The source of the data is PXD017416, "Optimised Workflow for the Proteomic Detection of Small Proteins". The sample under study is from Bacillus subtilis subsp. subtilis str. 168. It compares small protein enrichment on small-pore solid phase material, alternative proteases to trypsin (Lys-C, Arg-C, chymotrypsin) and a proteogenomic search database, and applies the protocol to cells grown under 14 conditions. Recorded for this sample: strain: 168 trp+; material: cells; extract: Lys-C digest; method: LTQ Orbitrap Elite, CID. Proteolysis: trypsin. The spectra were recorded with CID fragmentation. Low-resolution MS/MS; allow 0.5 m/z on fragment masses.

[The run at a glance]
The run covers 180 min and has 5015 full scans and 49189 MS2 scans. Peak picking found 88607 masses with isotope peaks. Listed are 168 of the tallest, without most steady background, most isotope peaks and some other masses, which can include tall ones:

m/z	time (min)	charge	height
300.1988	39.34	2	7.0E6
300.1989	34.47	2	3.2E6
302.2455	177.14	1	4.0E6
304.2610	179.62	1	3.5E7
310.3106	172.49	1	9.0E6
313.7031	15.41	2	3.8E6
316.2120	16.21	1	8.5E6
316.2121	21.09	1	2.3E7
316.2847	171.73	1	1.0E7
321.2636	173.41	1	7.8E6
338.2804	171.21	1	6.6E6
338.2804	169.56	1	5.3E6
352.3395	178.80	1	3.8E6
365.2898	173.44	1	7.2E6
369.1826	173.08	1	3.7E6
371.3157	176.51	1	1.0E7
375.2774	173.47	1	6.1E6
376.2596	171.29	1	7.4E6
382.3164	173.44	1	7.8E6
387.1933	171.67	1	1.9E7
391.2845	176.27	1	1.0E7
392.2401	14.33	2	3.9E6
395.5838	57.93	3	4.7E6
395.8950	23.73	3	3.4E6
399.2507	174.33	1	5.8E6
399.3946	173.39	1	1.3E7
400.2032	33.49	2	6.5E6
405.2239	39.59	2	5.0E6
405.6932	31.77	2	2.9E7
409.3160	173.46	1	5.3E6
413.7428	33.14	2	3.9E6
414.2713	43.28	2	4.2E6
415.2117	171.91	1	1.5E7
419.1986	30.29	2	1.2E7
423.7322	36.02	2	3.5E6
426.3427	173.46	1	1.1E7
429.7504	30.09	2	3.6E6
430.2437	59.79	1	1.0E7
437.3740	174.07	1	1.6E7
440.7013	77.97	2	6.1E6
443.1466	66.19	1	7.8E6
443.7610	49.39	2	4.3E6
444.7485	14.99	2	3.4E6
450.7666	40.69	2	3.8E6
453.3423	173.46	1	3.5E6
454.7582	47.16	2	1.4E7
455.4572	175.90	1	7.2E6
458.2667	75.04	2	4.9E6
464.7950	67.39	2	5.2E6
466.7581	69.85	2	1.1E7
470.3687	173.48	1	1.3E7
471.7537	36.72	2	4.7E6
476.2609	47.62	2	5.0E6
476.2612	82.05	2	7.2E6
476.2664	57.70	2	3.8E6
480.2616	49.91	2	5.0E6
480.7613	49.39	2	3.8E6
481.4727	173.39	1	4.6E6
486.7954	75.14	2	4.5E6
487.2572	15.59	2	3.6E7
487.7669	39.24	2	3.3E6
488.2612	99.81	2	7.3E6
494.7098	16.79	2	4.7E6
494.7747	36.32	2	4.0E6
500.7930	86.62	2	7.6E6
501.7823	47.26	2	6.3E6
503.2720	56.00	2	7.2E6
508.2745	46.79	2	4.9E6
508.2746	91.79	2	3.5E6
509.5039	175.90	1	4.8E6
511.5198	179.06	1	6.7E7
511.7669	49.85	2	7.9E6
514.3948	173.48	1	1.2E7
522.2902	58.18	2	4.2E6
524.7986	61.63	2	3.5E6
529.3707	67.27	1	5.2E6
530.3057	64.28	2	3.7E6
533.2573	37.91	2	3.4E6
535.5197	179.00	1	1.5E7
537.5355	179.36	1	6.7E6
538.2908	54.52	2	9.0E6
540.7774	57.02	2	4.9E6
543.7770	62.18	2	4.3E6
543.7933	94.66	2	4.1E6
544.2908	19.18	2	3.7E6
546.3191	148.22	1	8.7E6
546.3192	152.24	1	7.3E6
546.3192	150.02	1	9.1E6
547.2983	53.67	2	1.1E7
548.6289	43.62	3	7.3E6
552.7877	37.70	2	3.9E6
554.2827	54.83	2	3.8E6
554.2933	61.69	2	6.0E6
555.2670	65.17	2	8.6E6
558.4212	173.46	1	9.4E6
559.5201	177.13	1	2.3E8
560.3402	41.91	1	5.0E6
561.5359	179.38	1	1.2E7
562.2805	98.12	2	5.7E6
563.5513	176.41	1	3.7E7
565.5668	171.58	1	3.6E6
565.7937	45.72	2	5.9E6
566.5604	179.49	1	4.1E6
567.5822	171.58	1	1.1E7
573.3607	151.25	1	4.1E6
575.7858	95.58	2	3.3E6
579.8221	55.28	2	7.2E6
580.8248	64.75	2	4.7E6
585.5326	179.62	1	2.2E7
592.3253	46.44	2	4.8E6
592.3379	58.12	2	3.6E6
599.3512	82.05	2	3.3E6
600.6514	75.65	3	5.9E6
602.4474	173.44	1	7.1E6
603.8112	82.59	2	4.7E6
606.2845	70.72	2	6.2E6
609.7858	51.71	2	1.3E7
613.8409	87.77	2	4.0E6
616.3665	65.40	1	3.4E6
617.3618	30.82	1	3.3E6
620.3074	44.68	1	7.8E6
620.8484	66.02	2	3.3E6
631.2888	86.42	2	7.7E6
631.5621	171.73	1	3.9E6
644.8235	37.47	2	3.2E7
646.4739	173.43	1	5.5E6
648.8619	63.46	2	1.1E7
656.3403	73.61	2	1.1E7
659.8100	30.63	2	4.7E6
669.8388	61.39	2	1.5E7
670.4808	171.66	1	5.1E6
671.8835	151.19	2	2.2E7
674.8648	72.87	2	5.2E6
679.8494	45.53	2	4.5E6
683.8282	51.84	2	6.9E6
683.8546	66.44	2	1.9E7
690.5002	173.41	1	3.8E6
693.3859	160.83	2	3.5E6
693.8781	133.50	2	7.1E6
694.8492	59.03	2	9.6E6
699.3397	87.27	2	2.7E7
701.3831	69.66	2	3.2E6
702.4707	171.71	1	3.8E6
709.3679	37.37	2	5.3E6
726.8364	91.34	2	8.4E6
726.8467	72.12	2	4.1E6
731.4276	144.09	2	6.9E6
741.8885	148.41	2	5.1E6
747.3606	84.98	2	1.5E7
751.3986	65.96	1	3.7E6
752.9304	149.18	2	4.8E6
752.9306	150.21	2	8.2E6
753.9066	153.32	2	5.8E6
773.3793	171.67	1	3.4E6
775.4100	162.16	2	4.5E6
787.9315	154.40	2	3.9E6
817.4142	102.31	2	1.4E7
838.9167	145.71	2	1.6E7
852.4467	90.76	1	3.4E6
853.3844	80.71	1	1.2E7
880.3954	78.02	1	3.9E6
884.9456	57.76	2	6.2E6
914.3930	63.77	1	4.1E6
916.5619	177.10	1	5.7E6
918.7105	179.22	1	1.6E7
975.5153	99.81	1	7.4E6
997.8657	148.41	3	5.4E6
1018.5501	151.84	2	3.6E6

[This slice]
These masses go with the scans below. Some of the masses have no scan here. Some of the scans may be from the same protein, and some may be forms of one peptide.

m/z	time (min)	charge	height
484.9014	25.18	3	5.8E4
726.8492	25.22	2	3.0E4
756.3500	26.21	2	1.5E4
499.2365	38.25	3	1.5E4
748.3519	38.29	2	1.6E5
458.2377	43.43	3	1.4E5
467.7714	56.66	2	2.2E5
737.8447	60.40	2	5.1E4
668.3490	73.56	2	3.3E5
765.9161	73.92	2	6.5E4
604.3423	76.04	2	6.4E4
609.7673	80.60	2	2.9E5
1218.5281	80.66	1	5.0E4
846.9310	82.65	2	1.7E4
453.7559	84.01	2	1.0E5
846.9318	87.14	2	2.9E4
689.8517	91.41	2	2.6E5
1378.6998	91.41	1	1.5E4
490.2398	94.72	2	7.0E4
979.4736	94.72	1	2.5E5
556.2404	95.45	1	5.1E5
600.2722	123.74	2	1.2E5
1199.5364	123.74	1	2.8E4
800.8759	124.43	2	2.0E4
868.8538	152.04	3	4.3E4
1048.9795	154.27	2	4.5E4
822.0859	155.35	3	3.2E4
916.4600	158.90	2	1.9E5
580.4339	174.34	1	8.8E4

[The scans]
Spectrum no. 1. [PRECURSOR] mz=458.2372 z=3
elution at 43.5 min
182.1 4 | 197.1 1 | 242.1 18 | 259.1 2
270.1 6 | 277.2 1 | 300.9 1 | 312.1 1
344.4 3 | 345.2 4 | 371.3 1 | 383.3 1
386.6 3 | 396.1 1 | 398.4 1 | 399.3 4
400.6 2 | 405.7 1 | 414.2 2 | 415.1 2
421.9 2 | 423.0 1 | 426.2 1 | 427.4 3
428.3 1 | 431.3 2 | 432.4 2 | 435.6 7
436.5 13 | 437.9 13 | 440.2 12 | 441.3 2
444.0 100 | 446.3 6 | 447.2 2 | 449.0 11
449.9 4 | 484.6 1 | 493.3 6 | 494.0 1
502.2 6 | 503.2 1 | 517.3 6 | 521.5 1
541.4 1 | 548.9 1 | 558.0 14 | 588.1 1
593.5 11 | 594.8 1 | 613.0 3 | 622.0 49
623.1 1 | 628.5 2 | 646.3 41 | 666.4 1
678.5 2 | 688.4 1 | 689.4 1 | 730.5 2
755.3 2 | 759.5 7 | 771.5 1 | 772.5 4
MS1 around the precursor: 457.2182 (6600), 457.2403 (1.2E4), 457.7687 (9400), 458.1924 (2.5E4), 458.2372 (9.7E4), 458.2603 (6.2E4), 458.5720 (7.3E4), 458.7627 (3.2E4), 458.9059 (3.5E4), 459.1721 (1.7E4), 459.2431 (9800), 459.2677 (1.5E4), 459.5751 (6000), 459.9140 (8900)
Candidate peptides:
1) (+43.01)-SGAEVREVAFHK (prob. 0.85)
Protein: S-adenosylmethionine decarboxylase proenzyme (speH, O34426)
What each peak is: y3 (431.3), y4 (502.2), y7++ (444.0), y8++ (493.3), y9++ (558.0), y10++ (593.5), y11++ (622.0), b3 (259.1), b7 (772.5), b7++ (386.6), b8++ (436.5), y4 13C (503.2)

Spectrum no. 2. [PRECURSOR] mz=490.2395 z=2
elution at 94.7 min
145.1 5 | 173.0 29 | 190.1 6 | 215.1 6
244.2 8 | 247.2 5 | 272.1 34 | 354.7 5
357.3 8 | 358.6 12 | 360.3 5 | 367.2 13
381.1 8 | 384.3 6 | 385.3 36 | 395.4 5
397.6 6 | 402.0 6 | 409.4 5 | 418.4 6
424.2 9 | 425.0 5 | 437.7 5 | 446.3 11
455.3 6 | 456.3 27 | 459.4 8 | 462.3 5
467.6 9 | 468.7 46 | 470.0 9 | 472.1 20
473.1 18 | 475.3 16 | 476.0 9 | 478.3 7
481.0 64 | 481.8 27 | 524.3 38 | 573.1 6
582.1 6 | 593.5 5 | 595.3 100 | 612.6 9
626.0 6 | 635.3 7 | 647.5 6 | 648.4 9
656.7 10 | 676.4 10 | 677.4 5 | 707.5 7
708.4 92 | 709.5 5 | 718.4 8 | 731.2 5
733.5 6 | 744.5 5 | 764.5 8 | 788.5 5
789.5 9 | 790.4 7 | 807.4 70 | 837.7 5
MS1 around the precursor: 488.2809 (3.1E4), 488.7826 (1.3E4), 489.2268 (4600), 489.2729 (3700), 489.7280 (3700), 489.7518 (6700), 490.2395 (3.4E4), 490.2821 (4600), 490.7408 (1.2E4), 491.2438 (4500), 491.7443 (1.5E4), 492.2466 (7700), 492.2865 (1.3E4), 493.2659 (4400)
Candidate peptides:
1) (+43.01)-EVIADFDK (prob. 0.90)
Protein: Probable siderophore-binding lipoprotein YfiY (yfiY, O31567)
What each peak is: y3 (409.4), y4 (524.3), y5 (595.3), y6 (708.4), y6++ (354.7), y7 (807.4), b1 (173.0), b2 (272.1), b3 (385.3), b4 (456.3), b6 (718.4), y7-H2O (789.5), b3-H2O (367.2), a1 (145.1), a3 (357.3), prec-H2O++ (481.0), y6 13C (709.5)

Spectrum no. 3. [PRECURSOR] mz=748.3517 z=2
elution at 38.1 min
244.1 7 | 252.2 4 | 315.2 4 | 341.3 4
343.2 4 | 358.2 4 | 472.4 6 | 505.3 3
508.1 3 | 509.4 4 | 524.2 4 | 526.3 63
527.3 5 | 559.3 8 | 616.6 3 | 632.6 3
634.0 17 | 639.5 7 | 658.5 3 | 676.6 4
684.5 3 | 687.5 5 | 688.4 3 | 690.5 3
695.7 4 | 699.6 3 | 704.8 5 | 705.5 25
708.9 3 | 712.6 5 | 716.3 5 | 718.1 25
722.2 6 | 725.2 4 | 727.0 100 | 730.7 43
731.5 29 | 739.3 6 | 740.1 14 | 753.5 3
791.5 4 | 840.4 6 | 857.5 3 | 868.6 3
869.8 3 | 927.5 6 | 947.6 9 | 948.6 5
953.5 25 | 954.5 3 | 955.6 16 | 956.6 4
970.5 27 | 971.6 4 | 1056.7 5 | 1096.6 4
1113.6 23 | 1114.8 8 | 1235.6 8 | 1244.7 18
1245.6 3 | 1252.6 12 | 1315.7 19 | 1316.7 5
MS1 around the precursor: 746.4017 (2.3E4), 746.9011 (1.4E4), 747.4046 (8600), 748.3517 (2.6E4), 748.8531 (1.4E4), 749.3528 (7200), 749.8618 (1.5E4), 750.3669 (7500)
Candidate peptides:
1) (+43.01)-HAMGTSDNIPANPK (prob. 0.85)
Protein: Probable siderophore-binding lipoprotein YfiY (yfiY, O31567)
What each peak is: y2 (244.1), y3 (358.2), y5 (526.3), y6 (639.5), y7 (753.5), y8 (868.6), y9 (955.6), y10 (1056.7), y11 (1113.6), y12 (1244.7), y13 (1315.7), y13++ (658.5), b2 (252.2), b8 (857.5), b9 (970.5), b12 (1252.6), y3-NH3 (341.3), y5-NH3 (509.4), y11-NH3 (1096.6), b8-NH3 (840.4), b9-NH3 (953.5), b12-NH3 (1235.6), y5 13C (527.3), b9-NH3 13C (954.5), y9 13C (956.6), b9 13C (971.6), y11 13C (1114.8), y12 13C (1245.6), y13 13C (1316.7)

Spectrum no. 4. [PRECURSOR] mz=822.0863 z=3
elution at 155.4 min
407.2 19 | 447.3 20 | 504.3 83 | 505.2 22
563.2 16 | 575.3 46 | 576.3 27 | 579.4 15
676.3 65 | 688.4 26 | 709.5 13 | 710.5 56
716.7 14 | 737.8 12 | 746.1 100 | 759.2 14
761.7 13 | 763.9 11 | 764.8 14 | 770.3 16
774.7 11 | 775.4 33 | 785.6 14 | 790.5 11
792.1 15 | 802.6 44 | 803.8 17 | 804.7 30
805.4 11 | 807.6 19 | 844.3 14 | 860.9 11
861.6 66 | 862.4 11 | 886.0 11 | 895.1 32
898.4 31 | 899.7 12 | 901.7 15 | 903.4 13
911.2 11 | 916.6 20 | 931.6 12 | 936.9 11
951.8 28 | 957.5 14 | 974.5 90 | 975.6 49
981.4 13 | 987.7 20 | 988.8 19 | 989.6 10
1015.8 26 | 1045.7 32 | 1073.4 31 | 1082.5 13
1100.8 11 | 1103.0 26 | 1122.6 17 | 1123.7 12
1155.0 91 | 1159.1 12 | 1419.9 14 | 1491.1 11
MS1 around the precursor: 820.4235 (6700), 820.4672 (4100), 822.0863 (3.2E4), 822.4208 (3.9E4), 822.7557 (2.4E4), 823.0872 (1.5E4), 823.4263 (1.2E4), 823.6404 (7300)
Candidate peptides:
1) (+43.01)-IYDQLNAIAPTVFAESLAGNWK (prob. 0.85)
Protein: Probable siderophore-binding lipoprotein YfiY (yfiY, O31567)
What each peak is: y3 (447.3), y4 (504.3), y5 (575.3), y6 (688.4), y7 (775.4), y9 (975.6), y10 (1122.6), y13++ (710.5), y14++ (746.1), y15++ (802.6), y17++ (895.1), y18++ (951.8), y19++ (1015.8), y20++ (1073.4), y21++ (1155.0), b5 (676.3), b6 (790.5), b7 (861.6), b8 (974.5), b9 (1045.7), b18++ (981.4), a3 (407.2), b8-NH3 or y9-H2O (957.5), y4 13C (505.2), b7 13C (862.4), y10 13C (1123.7)

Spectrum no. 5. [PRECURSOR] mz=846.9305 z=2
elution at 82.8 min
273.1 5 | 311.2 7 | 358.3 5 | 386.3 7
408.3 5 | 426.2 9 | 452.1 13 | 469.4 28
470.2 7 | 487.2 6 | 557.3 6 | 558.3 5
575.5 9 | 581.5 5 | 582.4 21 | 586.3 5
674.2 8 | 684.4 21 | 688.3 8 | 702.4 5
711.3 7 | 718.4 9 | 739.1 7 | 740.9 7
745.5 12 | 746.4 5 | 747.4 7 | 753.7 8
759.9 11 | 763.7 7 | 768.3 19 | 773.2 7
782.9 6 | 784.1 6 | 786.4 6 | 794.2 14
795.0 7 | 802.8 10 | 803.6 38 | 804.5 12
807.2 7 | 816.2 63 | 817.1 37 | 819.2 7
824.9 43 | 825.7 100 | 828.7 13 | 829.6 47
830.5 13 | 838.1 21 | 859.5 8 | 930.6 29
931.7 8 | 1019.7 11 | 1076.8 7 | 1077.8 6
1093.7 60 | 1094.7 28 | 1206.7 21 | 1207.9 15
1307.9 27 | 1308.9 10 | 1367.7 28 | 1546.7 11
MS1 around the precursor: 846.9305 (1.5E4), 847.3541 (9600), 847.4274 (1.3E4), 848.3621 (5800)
Candidate peptides:
1) (+43.01)-DNLTLYANAVNKADK (prob. 0.65)
Protein: Probable siderophore-binding lipoprotein YfiY (yfiY, O31567), if the peptide is right
What each peak is: y5 (575.5), y7 (745.5), y8 (859.5), y9 (930.6), y10 (1093.7), y11 (1206.7), y12 (1307.9), y14++ (768.3), b2 (273.1), b3 (386.3), b4 (487.2), b9 (1019.7), b14 (1546.7), y10-NH3 (1076.8), b4-H2O (469.4), b5-H2O (582.4), a3 (358.3), prec-H2O++ (838.1), y9 13C (931.7), y10 13C (1094.7), y11 13C (1207.9), y12 13C (1308.9)

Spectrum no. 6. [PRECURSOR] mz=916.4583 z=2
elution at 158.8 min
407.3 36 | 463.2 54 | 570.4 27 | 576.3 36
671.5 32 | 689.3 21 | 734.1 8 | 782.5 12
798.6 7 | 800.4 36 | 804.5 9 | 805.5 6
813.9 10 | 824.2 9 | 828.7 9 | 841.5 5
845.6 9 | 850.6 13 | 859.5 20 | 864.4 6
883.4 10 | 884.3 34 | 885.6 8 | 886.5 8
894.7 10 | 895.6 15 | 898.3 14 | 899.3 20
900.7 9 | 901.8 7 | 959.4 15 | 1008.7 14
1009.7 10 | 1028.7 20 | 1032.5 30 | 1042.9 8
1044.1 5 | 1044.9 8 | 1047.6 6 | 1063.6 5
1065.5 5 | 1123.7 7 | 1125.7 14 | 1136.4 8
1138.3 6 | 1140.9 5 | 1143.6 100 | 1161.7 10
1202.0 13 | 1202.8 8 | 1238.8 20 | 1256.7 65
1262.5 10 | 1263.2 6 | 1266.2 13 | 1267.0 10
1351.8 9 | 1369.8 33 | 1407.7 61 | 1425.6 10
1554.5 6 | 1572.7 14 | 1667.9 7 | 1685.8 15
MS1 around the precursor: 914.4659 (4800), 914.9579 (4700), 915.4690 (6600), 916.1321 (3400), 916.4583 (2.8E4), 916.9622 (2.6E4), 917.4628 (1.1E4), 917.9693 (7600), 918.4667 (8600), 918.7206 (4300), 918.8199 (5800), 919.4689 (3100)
Candidate peptides:
1) (+43.01)-AANYLLDDIETYFLK (prob. 0.90)
Protein: Probable siderophore-binding lipoprotein YfiY (yfiY, O31567)
What each peak is: y3 (407.3), y4 (570.4), y5 (671.5), y6 (800.4), y8 (1028.7), y9 (1143.6), y10 (1256.7), y11 (1369.8), y13++ (824.2), y14++ (859.5), b4 (463.2), b5 (576.3), b6 (689.3), b7 (804.5), b9 (1032.5), b10 (1161.7), b11 (1262.5), b12 (1425.6), b13 (1572.7), b14 (1685.8), y6-H2O (782.5), y11-H2O (1351.8), y14-H2O++ (850.6), b12-H2O (1407.7), b14-H2O (1667.9)

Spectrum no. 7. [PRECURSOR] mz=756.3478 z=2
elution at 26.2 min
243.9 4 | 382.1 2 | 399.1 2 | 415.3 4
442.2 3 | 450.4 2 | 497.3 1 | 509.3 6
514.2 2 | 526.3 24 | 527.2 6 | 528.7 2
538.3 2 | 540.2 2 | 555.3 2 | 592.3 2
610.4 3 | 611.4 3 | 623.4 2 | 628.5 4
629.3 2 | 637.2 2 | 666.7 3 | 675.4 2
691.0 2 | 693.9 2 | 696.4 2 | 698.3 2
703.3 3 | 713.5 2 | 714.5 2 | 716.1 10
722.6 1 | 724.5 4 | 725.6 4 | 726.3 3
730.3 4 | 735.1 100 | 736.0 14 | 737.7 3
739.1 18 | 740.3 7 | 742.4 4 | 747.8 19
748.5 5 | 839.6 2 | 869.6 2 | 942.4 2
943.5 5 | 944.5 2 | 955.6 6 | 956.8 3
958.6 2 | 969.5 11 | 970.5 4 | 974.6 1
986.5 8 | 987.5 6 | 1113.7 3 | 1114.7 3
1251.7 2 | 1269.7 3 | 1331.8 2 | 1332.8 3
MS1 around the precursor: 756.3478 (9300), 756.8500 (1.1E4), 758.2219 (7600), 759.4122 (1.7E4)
Candidate peptides:
1) (+43.01)-HAM(+15.99)GTSDNIPANPK (prob. 0.40)
Protein: Probable siderophore-binding lipoprotein YfiY (yfiY, O31567), if the peptide is right
What each peak is: y5 (526.3), y9 (955.6), y11 (1113.7), y13 (1331.8), b9 (986.5), y5-NH3 (509.3), b9-NH3 (969.5), y5 13C (527.2), b9-NH3 13C (970.5), b9 13C (987.5)

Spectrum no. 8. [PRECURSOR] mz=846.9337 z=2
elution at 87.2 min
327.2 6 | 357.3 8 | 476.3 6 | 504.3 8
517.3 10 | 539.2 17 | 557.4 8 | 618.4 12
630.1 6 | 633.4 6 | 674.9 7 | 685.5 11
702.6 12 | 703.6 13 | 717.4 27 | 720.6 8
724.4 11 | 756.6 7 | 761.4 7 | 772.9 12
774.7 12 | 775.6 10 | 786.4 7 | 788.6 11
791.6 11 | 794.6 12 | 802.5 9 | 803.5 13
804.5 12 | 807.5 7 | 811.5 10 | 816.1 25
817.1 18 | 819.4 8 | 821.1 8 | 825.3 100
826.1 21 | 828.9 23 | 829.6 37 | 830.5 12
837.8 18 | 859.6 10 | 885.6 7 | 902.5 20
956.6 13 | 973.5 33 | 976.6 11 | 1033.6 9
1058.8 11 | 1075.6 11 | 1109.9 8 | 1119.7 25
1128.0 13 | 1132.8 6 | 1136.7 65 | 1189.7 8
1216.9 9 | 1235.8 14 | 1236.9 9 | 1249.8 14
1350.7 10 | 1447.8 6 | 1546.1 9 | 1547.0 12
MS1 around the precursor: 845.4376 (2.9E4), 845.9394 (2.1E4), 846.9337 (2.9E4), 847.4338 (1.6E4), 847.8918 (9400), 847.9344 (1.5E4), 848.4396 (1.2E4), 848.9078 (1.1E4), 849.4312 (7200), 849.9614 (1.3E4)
Candidate peptides:
1) DNLTLYANAVNK(+43.01)ADK (prob. 0.85)
Protein: Probable siderophore-binding lipoprotein YfiY (yfiY, O31567)
What each peak is: y4 (504.3), y5 (618.4), y6 (717.4), y7 (788.6), y8 (902.5), y9 (973.5), y10 (1136.7), y11 (1249.8), y12 (1350.7), b5 (557.4), b6 (720.6), b7 (791.6), b9 (976.6), b10 (1075.6), b11 (1189.7), b14 (1547.0), y8-NH3 (885.6), y9-NH3 (956.6), b5-H2O (539.2), b6-H2O (702.6), prec-H2O++ (837.8)

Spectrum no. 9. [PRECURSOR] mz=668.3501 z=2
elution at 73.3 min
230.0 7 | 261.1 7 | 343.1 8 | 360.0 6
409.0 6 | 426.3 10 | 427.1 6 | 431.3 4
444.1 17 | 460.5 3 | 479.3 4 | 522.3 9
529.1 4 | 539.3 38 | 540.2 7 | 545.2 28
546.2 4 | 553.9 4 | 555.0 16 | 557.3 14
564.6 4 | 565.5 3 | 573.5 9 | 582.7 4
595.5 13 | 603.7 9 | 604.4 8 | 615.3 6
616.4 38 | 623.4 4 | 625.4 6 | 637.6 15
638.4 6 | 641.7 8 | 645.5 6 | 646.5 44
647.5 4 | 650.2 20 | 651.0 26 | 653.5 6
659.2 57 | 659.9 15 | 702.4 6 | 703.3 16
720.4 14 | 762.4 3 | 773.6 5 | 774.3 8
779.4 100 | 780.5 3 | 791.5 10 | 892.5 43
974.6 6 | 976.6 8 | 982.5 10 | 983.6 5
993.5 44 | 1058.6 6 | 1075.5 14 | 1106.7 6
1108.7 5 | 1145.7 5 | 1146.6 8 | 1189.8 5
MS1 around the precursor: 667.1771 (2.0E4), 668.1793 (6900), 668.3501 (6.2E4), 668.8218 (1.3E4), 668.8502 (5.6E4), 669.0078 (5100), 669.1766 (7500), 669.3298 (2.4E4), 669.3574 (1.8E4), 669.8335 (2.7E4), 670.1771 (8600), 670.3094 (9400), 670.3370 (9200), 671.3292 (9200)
Relative to scan 8, the neutral mass is about 357.17 Da lighter. The peaks in common include that scan's b5, b6, b7 and b10. Shifted by that mass: scan 8's y5 to 261.1 (y2 here), y7 to 431.3 (y4 here), y8 to 545.2 (y5 here), y9 to 616.4 (y6 here), y10 to 779.4 (y7 here).
Candidate peptides:
1) DNLTLYANAVNK (prob. 0.99)
Protein: Probable siderophore-binding lipoprotein YfiY (yfiY, O31567)
What each peak is: y2 (261.1), y4 (431.3), y5 (545.2), y6 (616.4), y7 (779.4), y8 (892.5), y9 (993.5), y10 (1106.7), y10++ (553.9), b2 (230.0), b3 (343.1), b4 (444.1), b5 (557.3), b6 (720.4), b7 (791.5), b10 (1075.5), y7-NH3 (762.4), b4-H2O (426.3), b5-H2O (539.3), b6-H2O (702.4), b6-NH3 (703.3), b7-NH3 (774.3), b10-NH3 (1058.6), b9 or y9-NH3 (976.6), prec-H2O++ (659.2), y5 13C (546.2), y7 13C (780.5)

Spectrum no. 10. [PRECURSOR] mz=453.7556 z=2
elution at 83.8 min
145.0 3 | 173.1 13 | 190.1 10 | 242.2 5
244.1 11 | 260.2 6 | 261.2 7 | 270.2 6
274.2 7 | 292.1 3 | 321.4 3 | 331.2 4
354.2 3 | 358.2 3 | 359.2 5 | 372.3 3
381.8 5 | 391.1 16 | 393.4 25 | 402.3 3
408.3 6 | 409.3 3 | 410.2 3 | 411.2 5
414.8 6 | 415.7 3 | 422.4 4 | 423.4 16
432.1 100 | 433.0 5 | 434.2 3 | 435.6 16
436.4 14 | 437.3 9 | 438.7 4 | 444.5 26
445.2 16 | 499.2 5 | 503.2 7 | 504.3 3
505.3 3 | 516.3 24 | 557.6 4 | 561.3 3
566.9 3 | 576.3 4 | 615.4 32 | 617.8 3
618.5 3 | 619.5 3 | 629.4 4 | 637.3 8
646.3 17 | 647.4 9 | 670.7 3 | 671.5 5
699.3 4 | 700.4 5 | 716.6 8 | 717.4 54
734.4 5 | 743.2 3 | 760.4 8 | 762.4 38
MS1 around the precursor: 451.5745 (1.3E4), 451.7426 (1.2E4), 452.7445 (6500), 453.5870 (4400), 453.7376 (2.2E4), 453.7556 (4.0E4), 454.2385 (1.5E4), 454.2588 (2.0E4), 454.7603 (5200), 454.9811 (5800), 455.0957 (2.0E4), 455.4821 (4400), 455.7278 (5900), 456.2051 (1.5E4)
Candidate peptides:
1) (+43.01)-TFVNAALK (prob. 0.90)
Protein: S-adenosylmethionine decarboxylase proenzyme (speH, O34426)
What each peak is: y2 (260.2), y3 (331.2), y4 (402.3), y5 (516.3), y6 (615.4), y7 (762.4), b1 (145.0), b2 (292.1), b3 (391.1), b5 (576.3), b7 (760.4), y2-H2O (242.2), y5-NH3 (499.2), b2-H2O (274.2), prec-H2O++ (444.5)

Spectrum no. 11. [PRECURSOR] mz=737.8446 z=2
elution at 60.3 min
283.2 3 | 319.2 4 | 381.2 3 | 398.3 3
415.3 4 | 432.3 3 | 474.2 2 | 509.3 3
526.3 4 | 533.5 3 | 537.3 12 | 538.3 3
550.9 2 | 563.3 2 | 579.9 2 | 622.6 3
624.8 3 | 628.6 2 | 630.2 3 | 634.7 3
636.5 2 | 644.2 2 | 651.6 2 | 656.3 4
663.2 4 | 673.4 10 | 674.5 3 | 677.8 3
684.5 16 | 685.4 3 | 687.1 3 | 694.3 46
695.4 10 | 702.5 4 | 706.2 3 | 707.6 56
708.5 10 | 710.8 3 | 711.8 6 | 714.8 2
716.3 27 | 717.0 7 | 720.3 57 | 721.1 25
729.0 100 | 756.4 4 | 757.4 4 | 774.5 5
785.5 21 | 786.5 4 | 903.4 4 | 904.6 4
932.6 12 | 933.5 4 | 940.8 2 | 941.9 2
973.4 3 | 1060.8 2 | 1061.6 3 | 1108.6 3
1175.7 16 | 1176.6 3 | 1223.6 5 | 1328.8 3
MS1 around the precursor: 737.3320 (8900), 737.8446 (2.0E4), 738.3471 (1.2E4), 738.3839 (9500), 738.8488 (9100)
Candidate peptides:
1) (+43.01)-QKDQFTFSTDSK (prob. 0.60)
2) QK(+43.01)DQFTFSTDSK (prob. 0.25)
Protein: Probable siderophore-binding lipoprotein YfiY (yfiY, O31567)
What each peak is (top candidate): y5 (537.3), y6 (684.5), y7 (785.5), y8 (932.6), y9 (1060.8), y10 (1175.7), b3 (415.3), b11 (1328.8), y4-H2O (432.3), b2-NH3 (283.2), b3-NH3 (398.3), b4-NH3 (526.3), b5-NH3 (673.4), b6-NH3 (774.5), b9-H2O (1108.6), b10-H2O (1223.6), prec-H2O++ (729.0), y5 13C (538.3), b5-NH3 13C (674.5), y6 13C (685.4), y7 13C (786.5), y8 13C (933.5), y10 13C (1176.6)

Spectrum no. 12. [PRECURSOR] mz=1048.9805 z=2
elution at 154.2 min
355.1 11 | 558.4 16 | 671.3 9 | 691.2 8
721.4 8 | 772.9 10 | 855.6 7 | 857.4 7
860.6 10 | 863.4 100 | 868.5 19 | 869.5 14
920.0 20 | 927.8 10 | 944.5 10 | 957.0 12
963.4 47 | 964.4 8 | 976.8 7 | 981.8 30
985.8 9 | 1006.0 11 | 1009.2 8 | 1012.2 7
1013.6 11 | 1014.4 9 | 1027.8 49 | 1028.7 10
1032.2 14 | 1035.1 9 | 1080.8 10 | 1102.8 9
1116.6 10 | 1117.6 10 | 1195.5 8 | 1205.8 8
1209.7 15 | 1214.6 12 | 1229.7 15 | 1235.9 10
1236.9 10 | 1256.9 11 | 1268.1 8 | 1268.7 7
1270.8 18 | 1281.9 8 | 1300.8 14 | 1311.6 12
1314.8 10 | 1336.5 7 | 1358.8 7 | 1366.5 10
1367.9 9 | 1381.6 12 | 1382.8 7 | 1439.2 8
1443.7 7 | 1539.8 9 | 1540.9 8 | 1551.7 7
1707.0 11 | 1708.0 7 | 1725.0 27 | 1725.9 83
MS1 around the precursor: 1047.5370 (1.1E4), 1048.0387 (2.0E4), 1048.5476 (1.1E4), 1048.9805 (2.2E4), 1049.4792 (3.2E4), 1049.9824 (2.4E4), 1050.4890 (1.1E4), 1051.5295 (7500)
Candidate peptides:
1) (+43.01)-ESIPDMDADVLFYFTYK (prob. 0.85)
Protein: Probable siderophore-binding lipoprotein YfiY (yfiY, O31567)
What each peak is: y4 (558.4), y5 (721.4), y6 (868.5), y7 (981.8), y8 (1080.8), y9 (1195.5), y11 (1381.6), y11++ (691.2), y14 (1725.0), y14++ (863.4), y16++ (963.4), b10 (1116.6), b11 (1229.7), b13 (1539.8), b3-H2O (355.1), b12-H2O (1358.8), b13 13C (1540.9)

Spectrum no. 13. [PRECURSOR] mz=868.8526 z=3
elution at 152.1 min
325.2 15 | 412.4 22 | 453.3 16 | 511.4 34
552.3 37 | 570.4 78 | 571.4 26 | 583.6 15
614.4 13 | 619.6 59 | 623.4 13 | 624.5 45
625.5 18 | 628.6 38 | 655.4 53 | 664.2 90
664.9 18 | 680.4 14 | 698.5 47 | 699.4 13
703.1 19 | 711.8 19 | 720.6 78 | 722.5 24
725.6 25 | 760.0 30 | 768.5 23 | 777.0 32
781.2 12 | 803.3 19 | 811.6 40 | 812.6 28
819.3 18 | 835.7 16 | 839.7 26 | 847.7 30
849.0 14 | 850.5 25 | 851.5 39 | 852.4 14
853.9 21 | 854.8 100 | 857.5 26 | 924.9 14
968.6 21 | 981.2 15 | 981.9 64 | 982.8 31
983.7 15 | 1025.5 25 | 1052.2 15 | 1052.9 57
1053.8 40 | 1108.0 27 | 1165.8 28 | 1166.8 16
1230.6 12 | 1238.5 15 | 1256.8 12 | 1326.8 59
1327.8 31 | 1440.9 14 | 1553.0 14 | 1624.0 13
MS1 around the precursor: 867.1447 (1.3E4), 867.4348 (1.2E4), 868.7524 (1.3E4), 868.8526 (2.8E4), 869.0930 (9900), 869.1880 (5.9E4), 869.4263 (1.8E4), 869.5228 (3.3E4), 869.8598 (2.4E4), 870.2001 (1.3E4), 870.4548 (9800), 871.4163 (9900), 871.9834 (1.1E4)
Candidate peptides:
1) (+43.01)-RIVVLTNEGTEALLALGIKPVGAVK (prob. 0.80)
Protein: Probable siderophore-binding lipoprotein YfiY (yfiY, O31567), if the peptide is right
What each peak is: y6 (570.4), y7 (698.5), y8 (811.6), y10 (981.9), y11 (1052.9), y12 (1165.8), y12++ (583.6), y17++ (819.3), b3 (412.4), b4 (511.4), b5 (624.5), b6 (725.6), b7 (839.7), b8 (968.6), b9 (1025.5), b11++ (628.6), b12 (1326.8), b12++ (664.2), b13++ (720.6), b14 (1553.0), b14++ (777.0), b15 (1624.0), y6-H2O (552.3), y6 13C (571.4), b5 13C (625.5), y7 13C (699.4), y10 13C (982.8), y11 13C (1053.8), y12 13C (1166.8), b12 13C (1327.8)

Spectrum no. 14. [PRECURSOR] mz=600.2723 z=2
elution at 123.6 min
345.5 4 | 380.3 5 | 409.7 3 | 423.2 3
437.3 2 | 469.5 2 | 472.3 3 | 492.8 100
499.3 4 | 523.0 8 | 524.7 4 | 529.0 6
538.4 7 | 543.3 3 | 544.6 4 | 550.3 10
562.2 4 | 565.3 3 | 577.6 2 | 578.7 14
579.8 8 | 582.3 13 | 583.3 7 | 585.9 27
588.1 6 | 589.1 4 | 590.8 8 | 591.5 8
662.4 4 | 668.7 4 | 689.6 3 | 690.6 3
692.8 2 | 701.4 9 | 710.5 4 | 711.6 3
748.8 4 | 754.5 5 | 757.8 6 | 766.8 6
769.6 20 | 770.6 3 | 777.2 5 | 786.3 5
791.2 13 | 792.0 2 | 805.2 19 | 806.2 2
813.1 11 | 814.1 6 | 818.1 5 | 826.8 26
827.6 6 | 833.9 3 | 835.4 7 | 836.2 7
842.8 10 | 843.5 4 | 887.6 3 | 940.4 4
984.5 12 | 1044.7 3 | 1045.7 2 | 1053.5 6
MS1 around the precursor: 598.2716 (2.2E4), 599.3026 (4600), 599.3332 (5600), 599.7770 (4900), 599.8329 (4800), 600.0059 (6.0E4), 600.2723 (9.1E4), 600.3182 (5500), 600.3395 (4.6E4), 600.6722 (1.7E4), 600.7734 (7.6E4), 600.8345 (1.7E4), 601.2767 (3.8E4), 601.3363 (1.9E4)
Candidate peptides:
1) (+43.01)-GDPWYDYLK (prob. 0.90)
Protein: Probable siderophore-binding lipoprotein YfiY (yfiY, O31567)
What each peak is: y3 (423.2), y4 (538.4), y5 (701.4), y6 (887.6), y7 (984.5), y7++ (492.8), y8++ (550.3), b4 (499.3), b5 (662.4), b6 (777.2), b7 (940.4), b8 (1053.5)

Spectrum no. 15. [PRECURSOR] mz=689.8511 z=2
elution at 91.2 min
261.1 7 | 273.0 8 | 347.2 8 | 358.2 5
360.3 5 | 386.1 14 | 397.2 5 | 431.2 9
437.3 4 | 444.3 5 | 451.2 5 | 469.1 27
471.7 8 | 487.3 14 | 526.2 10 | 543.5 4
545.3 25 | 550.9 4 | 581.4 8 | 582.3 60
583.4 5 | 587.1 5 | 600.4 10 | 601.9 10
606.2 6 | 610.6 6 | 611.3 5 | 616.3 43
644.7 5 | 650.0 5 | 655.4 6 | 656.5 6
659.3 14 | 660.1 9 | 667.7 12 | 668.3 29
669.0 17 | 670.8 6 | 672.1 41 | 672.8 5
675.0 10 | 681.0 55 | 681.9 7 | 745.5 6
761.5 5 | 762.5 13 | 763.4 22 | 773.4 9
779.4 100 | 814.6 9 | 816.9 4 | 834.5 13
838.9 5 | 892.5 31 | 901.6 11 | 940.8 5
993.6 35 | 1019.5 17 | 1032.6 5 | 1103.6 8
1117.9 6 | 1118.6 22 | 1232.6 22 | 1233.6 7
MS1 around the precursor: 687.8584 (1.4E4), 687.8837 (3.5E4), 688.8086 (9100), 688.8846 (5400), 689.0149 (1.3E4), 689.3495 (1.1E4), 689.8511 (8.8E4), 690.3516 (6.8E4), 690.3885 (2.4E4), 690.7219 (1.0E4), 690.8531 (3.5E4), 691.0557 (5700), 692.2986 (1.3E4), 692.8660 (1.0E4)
Relative to scan 9, this peptide measures about 43.00 Da heavier. Shared peaks include scan 9's y2, y4, y5, y6, y7, y8 and y9. Moved by the same mass: scan 9's b2 to 273.0, b3 to 386.1, b4 to 487.3, b5 to 600.4, b6 to 763.4.
Candidate peptides:
1) (+43.01)-DNLTLYANAVNK (prob. 0.90)
Protein: Probable siderophore-binding lipoprotein YfiY (yfiY, O31567)
What each peak is: y2 (261.1), y3 (360.3), y4 (431.2), y5 (545.3), y6 (616.3), y7 (779.4), y8 (892.5), y9 (993.6), b2 (273.0), b3 (386.1), b4 (487.3), b5 (600.4), b6 (763.4), b7 (834.5), b9 (1019.5), b10 (1118.6), b11 (1232.6), y7-H2O (761.5), y11-H2O++ (601.9), b4-H2O (469.1), b5-H2O (582.3), b6-H2O (745.5), a3 (358.2), prec-H2O++ (681.0), b11 13C (1233.6)

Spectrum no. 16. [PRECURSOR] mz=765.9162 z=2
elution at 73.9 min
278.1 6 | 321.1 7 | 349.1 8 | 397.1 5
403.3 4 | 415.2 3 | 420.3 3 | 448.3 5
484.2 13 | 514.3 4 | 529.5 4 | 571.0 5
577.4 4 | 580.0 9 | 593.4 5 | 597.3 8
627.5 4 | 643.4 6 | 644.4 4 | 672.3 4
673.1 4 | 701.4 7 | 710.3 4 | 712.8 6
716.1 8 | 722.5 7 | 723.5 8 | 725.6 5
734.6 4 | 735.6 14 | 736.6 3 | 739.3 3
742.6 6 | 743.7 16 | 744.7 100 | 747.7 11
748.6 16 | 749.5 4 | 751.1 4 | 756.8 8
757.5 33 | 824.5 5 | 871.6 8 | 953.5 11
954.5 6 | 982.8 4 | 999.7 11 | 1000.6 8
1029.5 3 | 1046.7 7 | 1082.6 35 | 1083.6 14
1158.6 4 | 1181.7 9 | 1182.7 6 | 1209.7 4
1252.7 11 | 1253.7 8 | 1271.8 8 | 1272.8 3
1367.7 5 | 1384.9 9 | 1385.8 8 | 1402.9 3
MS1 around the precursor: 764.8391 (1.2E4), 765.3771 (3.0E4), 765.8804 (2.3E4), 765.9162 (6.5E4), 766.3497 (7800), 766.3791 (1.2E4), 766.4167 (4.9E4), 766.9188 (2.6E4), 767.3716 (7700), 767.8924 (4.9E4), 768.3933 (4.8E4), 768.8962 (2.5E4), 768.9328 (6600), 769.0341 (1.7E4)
Candidate peptides:
1) (+43.01)-GSGTSVQEVNRLLK (prob. 0.85)
Protein: Signal recognition particle protein (ffh, P37105)
What each peak is: y4 (529.5), y6 (742.6), y8 (999.7), y13++ (716.1), b11 (1158.6), b11++ (580.0), b12 (1271.8), b13 (1384.9), y6-NH3 (725.6), y8-NH3 (982.8), b5-H2O (415.2), b6-H2O (514.3), b13-NH3 (1367.7), prec-H2O++ (756.8), y8 13C (1000.6), b12 13C (1272.8), b13 13C (1385.8)

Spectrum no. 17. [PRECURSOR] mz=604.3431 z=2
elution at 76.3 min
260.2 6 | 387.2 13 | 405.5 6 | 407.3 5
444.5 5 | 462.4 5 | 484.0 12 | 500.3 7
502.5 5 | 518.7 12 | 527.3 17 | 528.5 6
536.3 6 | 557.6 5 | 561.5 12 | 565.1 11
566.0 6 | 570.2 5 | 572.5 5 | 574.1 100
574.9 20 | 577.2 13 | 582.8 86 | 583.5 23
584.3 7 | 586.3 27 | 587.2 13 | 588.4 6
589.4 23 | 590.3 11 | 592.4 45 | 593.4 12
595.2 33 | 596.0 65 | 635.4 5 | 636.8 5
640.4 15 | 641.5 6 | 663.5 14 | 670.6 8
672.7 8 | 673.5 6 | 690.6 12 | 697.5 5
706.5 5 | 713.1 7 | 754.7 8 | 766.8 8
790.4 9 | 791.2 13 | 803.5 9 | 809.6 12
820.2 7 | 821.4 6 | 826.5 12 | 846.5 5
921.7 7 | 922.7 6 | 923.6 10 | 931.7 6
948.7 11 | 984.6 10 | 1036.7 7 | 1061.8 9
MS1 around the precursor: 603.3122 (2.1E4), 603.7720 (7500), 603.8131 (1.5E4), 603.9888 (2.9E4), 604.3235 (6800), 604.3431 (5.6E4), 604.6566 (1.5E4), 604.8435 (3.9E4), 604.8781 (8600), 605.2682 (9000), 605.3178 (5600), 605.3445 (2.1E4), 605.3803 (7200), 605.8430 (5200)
Candidate peptides:
1) (+43.01)-QLNHVEAIIK (prob. 0.85)
Protein: Signal recognition particle protein (ffh, P37105)
What each peak is: y2 (260.2), y4 (444.5), y7 (809.6), y8 (923.6), y8++ (462.4), y9 (1036.7), b4 (536.3), b5 (635.4), b8 (948.7), b9 (1061.8), prec-H2O++ (595.2)

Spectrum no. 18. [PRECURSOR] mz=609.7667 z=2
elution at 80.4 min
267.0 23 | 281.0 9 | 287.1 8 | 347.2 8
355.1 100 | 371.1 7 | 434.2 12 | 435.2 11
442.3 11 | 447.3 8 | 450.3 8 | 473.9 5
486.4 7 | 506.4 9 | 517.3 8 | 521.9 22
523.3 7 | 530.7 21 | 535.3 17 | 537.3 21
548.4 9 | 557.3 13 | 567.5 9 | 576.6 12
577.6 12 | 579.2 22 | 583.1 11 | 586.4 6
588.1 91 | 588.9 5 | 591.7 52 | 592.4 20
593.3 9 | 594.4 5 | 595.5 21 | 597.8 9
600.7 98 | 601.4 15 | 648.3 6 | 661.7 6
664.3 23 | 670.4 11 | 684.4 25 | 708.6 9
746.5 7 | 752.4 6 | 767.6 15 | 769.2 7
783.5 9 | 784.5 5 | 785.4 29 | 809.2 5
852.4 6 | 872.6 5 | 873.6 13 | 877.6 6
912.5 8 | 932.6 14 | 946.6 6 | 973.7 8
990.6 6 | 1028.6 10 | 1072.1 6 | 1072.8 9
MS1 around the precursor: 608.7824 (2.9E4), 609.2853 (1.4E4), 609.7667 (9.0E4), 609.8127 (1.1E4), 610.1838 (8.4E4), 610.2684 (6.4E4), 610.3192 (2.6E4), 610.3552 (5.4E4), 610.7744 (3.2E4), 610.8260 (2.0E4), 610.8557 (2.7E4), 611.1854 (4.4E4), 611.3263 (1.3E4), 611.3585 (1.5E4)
Candidate peptides:
1) (+43.01)-DQFTFSTDSK (prob. 0.85)
Protein: Probable siderophore-binding lipoprotein YfiY (yfiY, O31567)
What each peak is: y4 (450.3), y5 (537.3), y6 (684.4), y7 (785.4), y8 (932.6), b2 (287.1), b3 (434.2), b4 (535.3), b4-H2O (517.3), b5-H2O (664.3), b6-NH3 (752.4), b7-H2O (852.4), prec-H2O++ (600.7)

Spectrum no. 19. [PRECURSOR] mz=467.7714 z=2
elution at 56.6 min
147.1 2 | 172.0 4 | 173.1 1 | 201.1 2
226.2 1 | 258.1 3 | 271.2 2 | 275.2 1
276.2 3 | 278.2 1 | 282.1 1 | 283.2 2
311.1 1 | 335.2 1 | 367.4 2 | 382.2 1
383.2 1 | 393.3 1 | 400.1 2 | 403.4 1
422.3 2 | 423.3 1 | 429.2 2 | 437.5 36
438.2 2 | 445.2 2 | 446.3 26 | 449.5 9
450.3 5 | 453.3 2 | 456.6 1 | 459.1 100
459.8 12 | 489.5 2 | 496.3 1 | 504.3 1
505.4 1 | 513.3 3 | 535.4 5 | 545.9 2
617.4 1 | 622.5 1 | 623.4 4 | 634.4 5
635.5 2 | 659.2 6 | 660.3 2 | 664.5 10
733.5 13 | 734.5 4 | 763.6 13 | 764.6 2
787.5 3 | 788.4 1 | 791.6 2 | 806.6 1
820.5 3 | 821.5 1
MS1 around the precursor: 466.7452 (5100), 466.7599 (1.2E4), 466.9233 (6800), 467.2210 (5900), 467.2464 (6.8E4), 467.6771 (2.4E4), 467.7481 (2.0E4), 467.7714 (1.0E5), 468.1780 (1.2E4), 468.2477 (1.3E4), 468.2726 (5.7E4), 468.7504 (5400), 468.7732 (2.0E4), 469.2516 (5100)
Candidate peptides:
1) (+43.01)-QVELFKK (prob. 0.85)
Protein: Probable siderophore-binding lipoprotein YfiY (yfiY, O31567)
What each peak is: y3 (422.3), y4 (535.4), y5 (664.5), y6 (763.6), b1 (172.0), b4 (513.3), prec-H2O++ (459.1), y6 13C (764.6)

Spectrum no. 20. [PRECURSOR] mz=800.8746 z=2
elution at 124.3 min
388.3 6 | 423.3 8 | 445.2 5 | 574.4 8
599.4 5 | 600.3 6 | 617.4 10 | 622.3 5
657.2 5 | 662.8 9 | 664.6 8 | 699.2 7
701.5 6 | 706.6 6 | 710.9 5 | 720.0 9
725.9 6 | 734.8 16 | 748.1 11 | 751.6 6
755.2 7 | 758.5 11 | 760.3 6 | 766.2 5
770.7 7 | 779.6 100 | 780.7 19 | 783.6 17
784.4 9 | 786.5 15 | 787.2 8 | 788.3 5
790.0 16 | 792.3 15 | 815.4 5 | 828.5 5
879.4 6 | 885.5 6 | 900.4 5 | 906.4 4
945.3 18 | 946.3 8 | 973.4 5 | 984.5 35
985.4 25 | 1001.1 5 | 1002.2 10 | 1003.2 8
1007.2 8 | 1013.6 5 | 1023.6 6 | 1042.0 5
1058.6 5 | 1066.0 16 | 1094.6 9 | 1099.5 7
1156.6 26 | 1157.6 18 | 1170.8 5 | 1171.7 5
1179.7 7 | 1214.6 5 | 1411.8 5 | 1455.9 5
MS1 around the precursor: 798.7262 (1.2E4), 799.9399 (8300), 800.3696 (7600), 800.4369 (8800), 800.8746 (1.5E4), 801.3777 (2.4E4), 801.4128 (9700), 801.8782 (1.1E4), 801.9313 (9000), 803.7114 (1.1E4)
Candidate peptides:
1) (+43.01)-SWKGDPWYDYLK (prob. 0.25)
2) SWK(+43.01)GDPWYDYLK (prob. 0.15)
Protein: Probable siderophore-binding lipoprotein YfiY (yfiY, O31567), if the peptide is right
What each peak is (top candidate): y3 (423.3), y5 (701.5), y7 (984.5), y8 (1099.5), y9 (1156.6), b3 (445.2), b5 (617.4), b7 (900.4), b5-H2O (599.4), b5-NH3 (600.3), y7 13C (985.4), y9 13C (1157.6)

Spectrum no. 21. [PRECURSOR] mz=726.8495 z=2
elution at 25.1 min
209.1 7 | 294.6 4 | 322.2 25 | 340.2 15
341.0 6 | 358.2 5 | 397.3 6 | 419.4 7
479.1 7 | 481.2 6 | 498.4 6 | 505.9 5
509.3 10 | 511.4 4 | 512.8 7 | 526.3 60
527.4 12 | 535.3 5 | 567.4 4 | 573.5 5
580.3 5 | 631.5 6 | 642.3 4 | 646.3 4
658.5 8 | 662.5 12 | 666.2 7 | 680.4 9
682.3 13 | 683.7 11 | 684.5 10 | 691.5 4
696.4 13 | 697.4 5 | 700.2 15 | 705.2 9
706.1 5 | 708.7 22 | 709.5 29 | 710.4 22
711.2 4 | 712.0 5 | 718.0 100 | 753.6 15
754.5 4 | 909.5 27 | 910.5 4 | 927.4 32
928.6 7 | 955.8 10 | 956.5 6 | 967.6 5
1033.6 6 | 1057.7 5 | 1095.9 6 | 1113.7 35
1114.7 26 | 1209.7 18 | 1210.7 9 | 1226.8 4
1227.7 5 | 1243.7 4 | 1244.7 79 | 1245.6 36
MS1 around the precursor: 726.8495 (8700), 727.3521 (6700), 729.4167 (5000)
Compared with scan 3, the neutral mass is about 43.00 Da lighter. Shared peaks include that scan's y3, y5, y7, y9, y11, y12 and y13++. Shifted by that mass: that scan's b2 to 209.1, b9 to 927.4, b12 to 1209.7.
Candidate peptides:
1) HAMGTSDNIPANPK (prob. 0.99)
Protein: Probable siderophore-binding lipoprotein YfiY (yfiY, O31567)
What each peak is: y3 (358.2), y5 (526.3), y7 (753.6), y9 (955.8), y11 (1113.7), y12 (1244.7), y13++ (658.5), b2 (209.1), b3 (340.2), b4 (397.3), b5 (498.4), b7 (700.2), b9 (927.4), b12 (1209.7), y5-NH3 (509.3), y12-H2O (1226.8), y12-NH3 (1227.7), b3-H2O (322.2), b6-H2O (567.4), b7-H2O (682.3), b9-H2O (909.5), prec-H2O++ (718.0), y5 13C (527.4), y7 13C (754.5), b9 13C (928.6), y11 13C (1114.7), b12 13C (1210.7), y12 13C (1245.6)

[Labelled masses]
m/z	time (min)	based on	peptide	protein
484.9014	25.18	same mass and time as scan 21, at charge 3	HAMGTSDNIPANPK	yfiY
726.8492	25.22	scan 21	HAMGTSDNIPANPK	yfiY
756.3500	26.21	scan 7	(+43.01)-HAM(+15.99)GTSDNIPANPK (only a guess)	yfiY, if the peptide is right
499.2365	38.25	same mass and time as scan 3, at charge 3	(+43.01)-HAMGTSDNIPANPK	yfiY
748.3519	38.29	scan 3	(+43.01)-HAMGTSDNIPANPK	yfiY
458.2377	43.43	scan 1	(+43.01)-SGAEVREVAFHK	speH
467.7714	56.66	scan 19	(+43.01)-QVELFKK	yfiY
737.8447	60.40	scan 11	(+43.01)-QKDQFTFSTDSK (site uncertain)	yfiY
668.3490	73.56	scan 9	DNLTLYANAVNK	yfiY
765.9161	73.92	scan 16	(+43.01)-GSGTSVQEVNRLLK	ffh
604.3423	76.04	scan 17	(+43.01)-QLNHVEAIIK	ffh
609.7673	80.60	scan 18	(+43.01)-DQFTFSTDSK	yfiY
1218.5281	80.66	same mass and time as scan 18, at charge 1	(+43.01)-DQFTFSTDSK	yfiY
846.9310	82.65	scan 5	(+43.01)-DNLTLYANAVNKADK (uncertain)	yfiY, if the peptide is right
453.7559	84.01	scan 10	(+43.01)-TFVNAALK	speH
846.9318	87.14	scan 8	DNLTLYANAVNK(+43.01)ADK	yfiY
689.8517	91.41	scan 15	(+43.01)-DNLTLYANAVNK	yfiY
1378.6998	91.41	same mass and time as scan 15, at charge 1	(+43.01)-DNLTLYANAVNK	yfiY
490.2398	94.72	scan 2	(+43.01)-EVIADFDK	yfiY
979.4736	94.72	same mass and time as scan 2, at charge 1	(+43.01)-EVIADFDK	yfiY
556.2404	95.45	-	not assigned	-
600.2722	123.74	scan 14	(+43.01)-GDPWYDYLK	yfiY
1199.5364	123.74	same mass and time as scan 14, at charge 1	(+43.01)-GDPWYDYLK	yfiY
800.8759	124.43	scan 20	(+43.01)-SWKGDPWYDYLK (only a guess)	yfiY, if the peptide is right
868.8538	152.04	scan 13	(+43.01)-RIVVLTNEGTEALLALGIKPVGAVK (uncertain)	yfiY, if the peptide is right
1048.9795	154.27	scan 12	(+43.01)-ESIPDMDADVLFYFTYK	yfiY
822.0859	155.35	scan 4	(+43.01)-IYDQLNAIAPTVFAESLAGNWK	yfiY
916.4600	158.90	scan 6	(+43.01)-AANYLLDDIETYFLK	yfiY
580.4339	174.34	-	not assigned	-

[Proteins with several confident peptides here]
- Scans 1 and 10: 2 peptides of S-adenosylmethionine decarboxylase proenzyme (speH, O34426). These scans cover residues 29-48 of its 126 residues.
- Scans 2, 3, 4, 6, 8, 9, 11, 12, 14, 15, 18, 19 and 21: 11 peptides of Probable siderophore-binding lipoprotein YfiY (yfiY, O31567). These scans cover residues 42-55, 84-92, 130-166, 169-176, 227-262 and 309-323 of its 325 residues. Scans 5, 7, 13 and 20 may belong here too.
- Scans 16 and 17: 2 peptides of Signal recognition particle protein (ffh, P37105). These scans cover residues 372-381 and 405-418 of its 446 residues.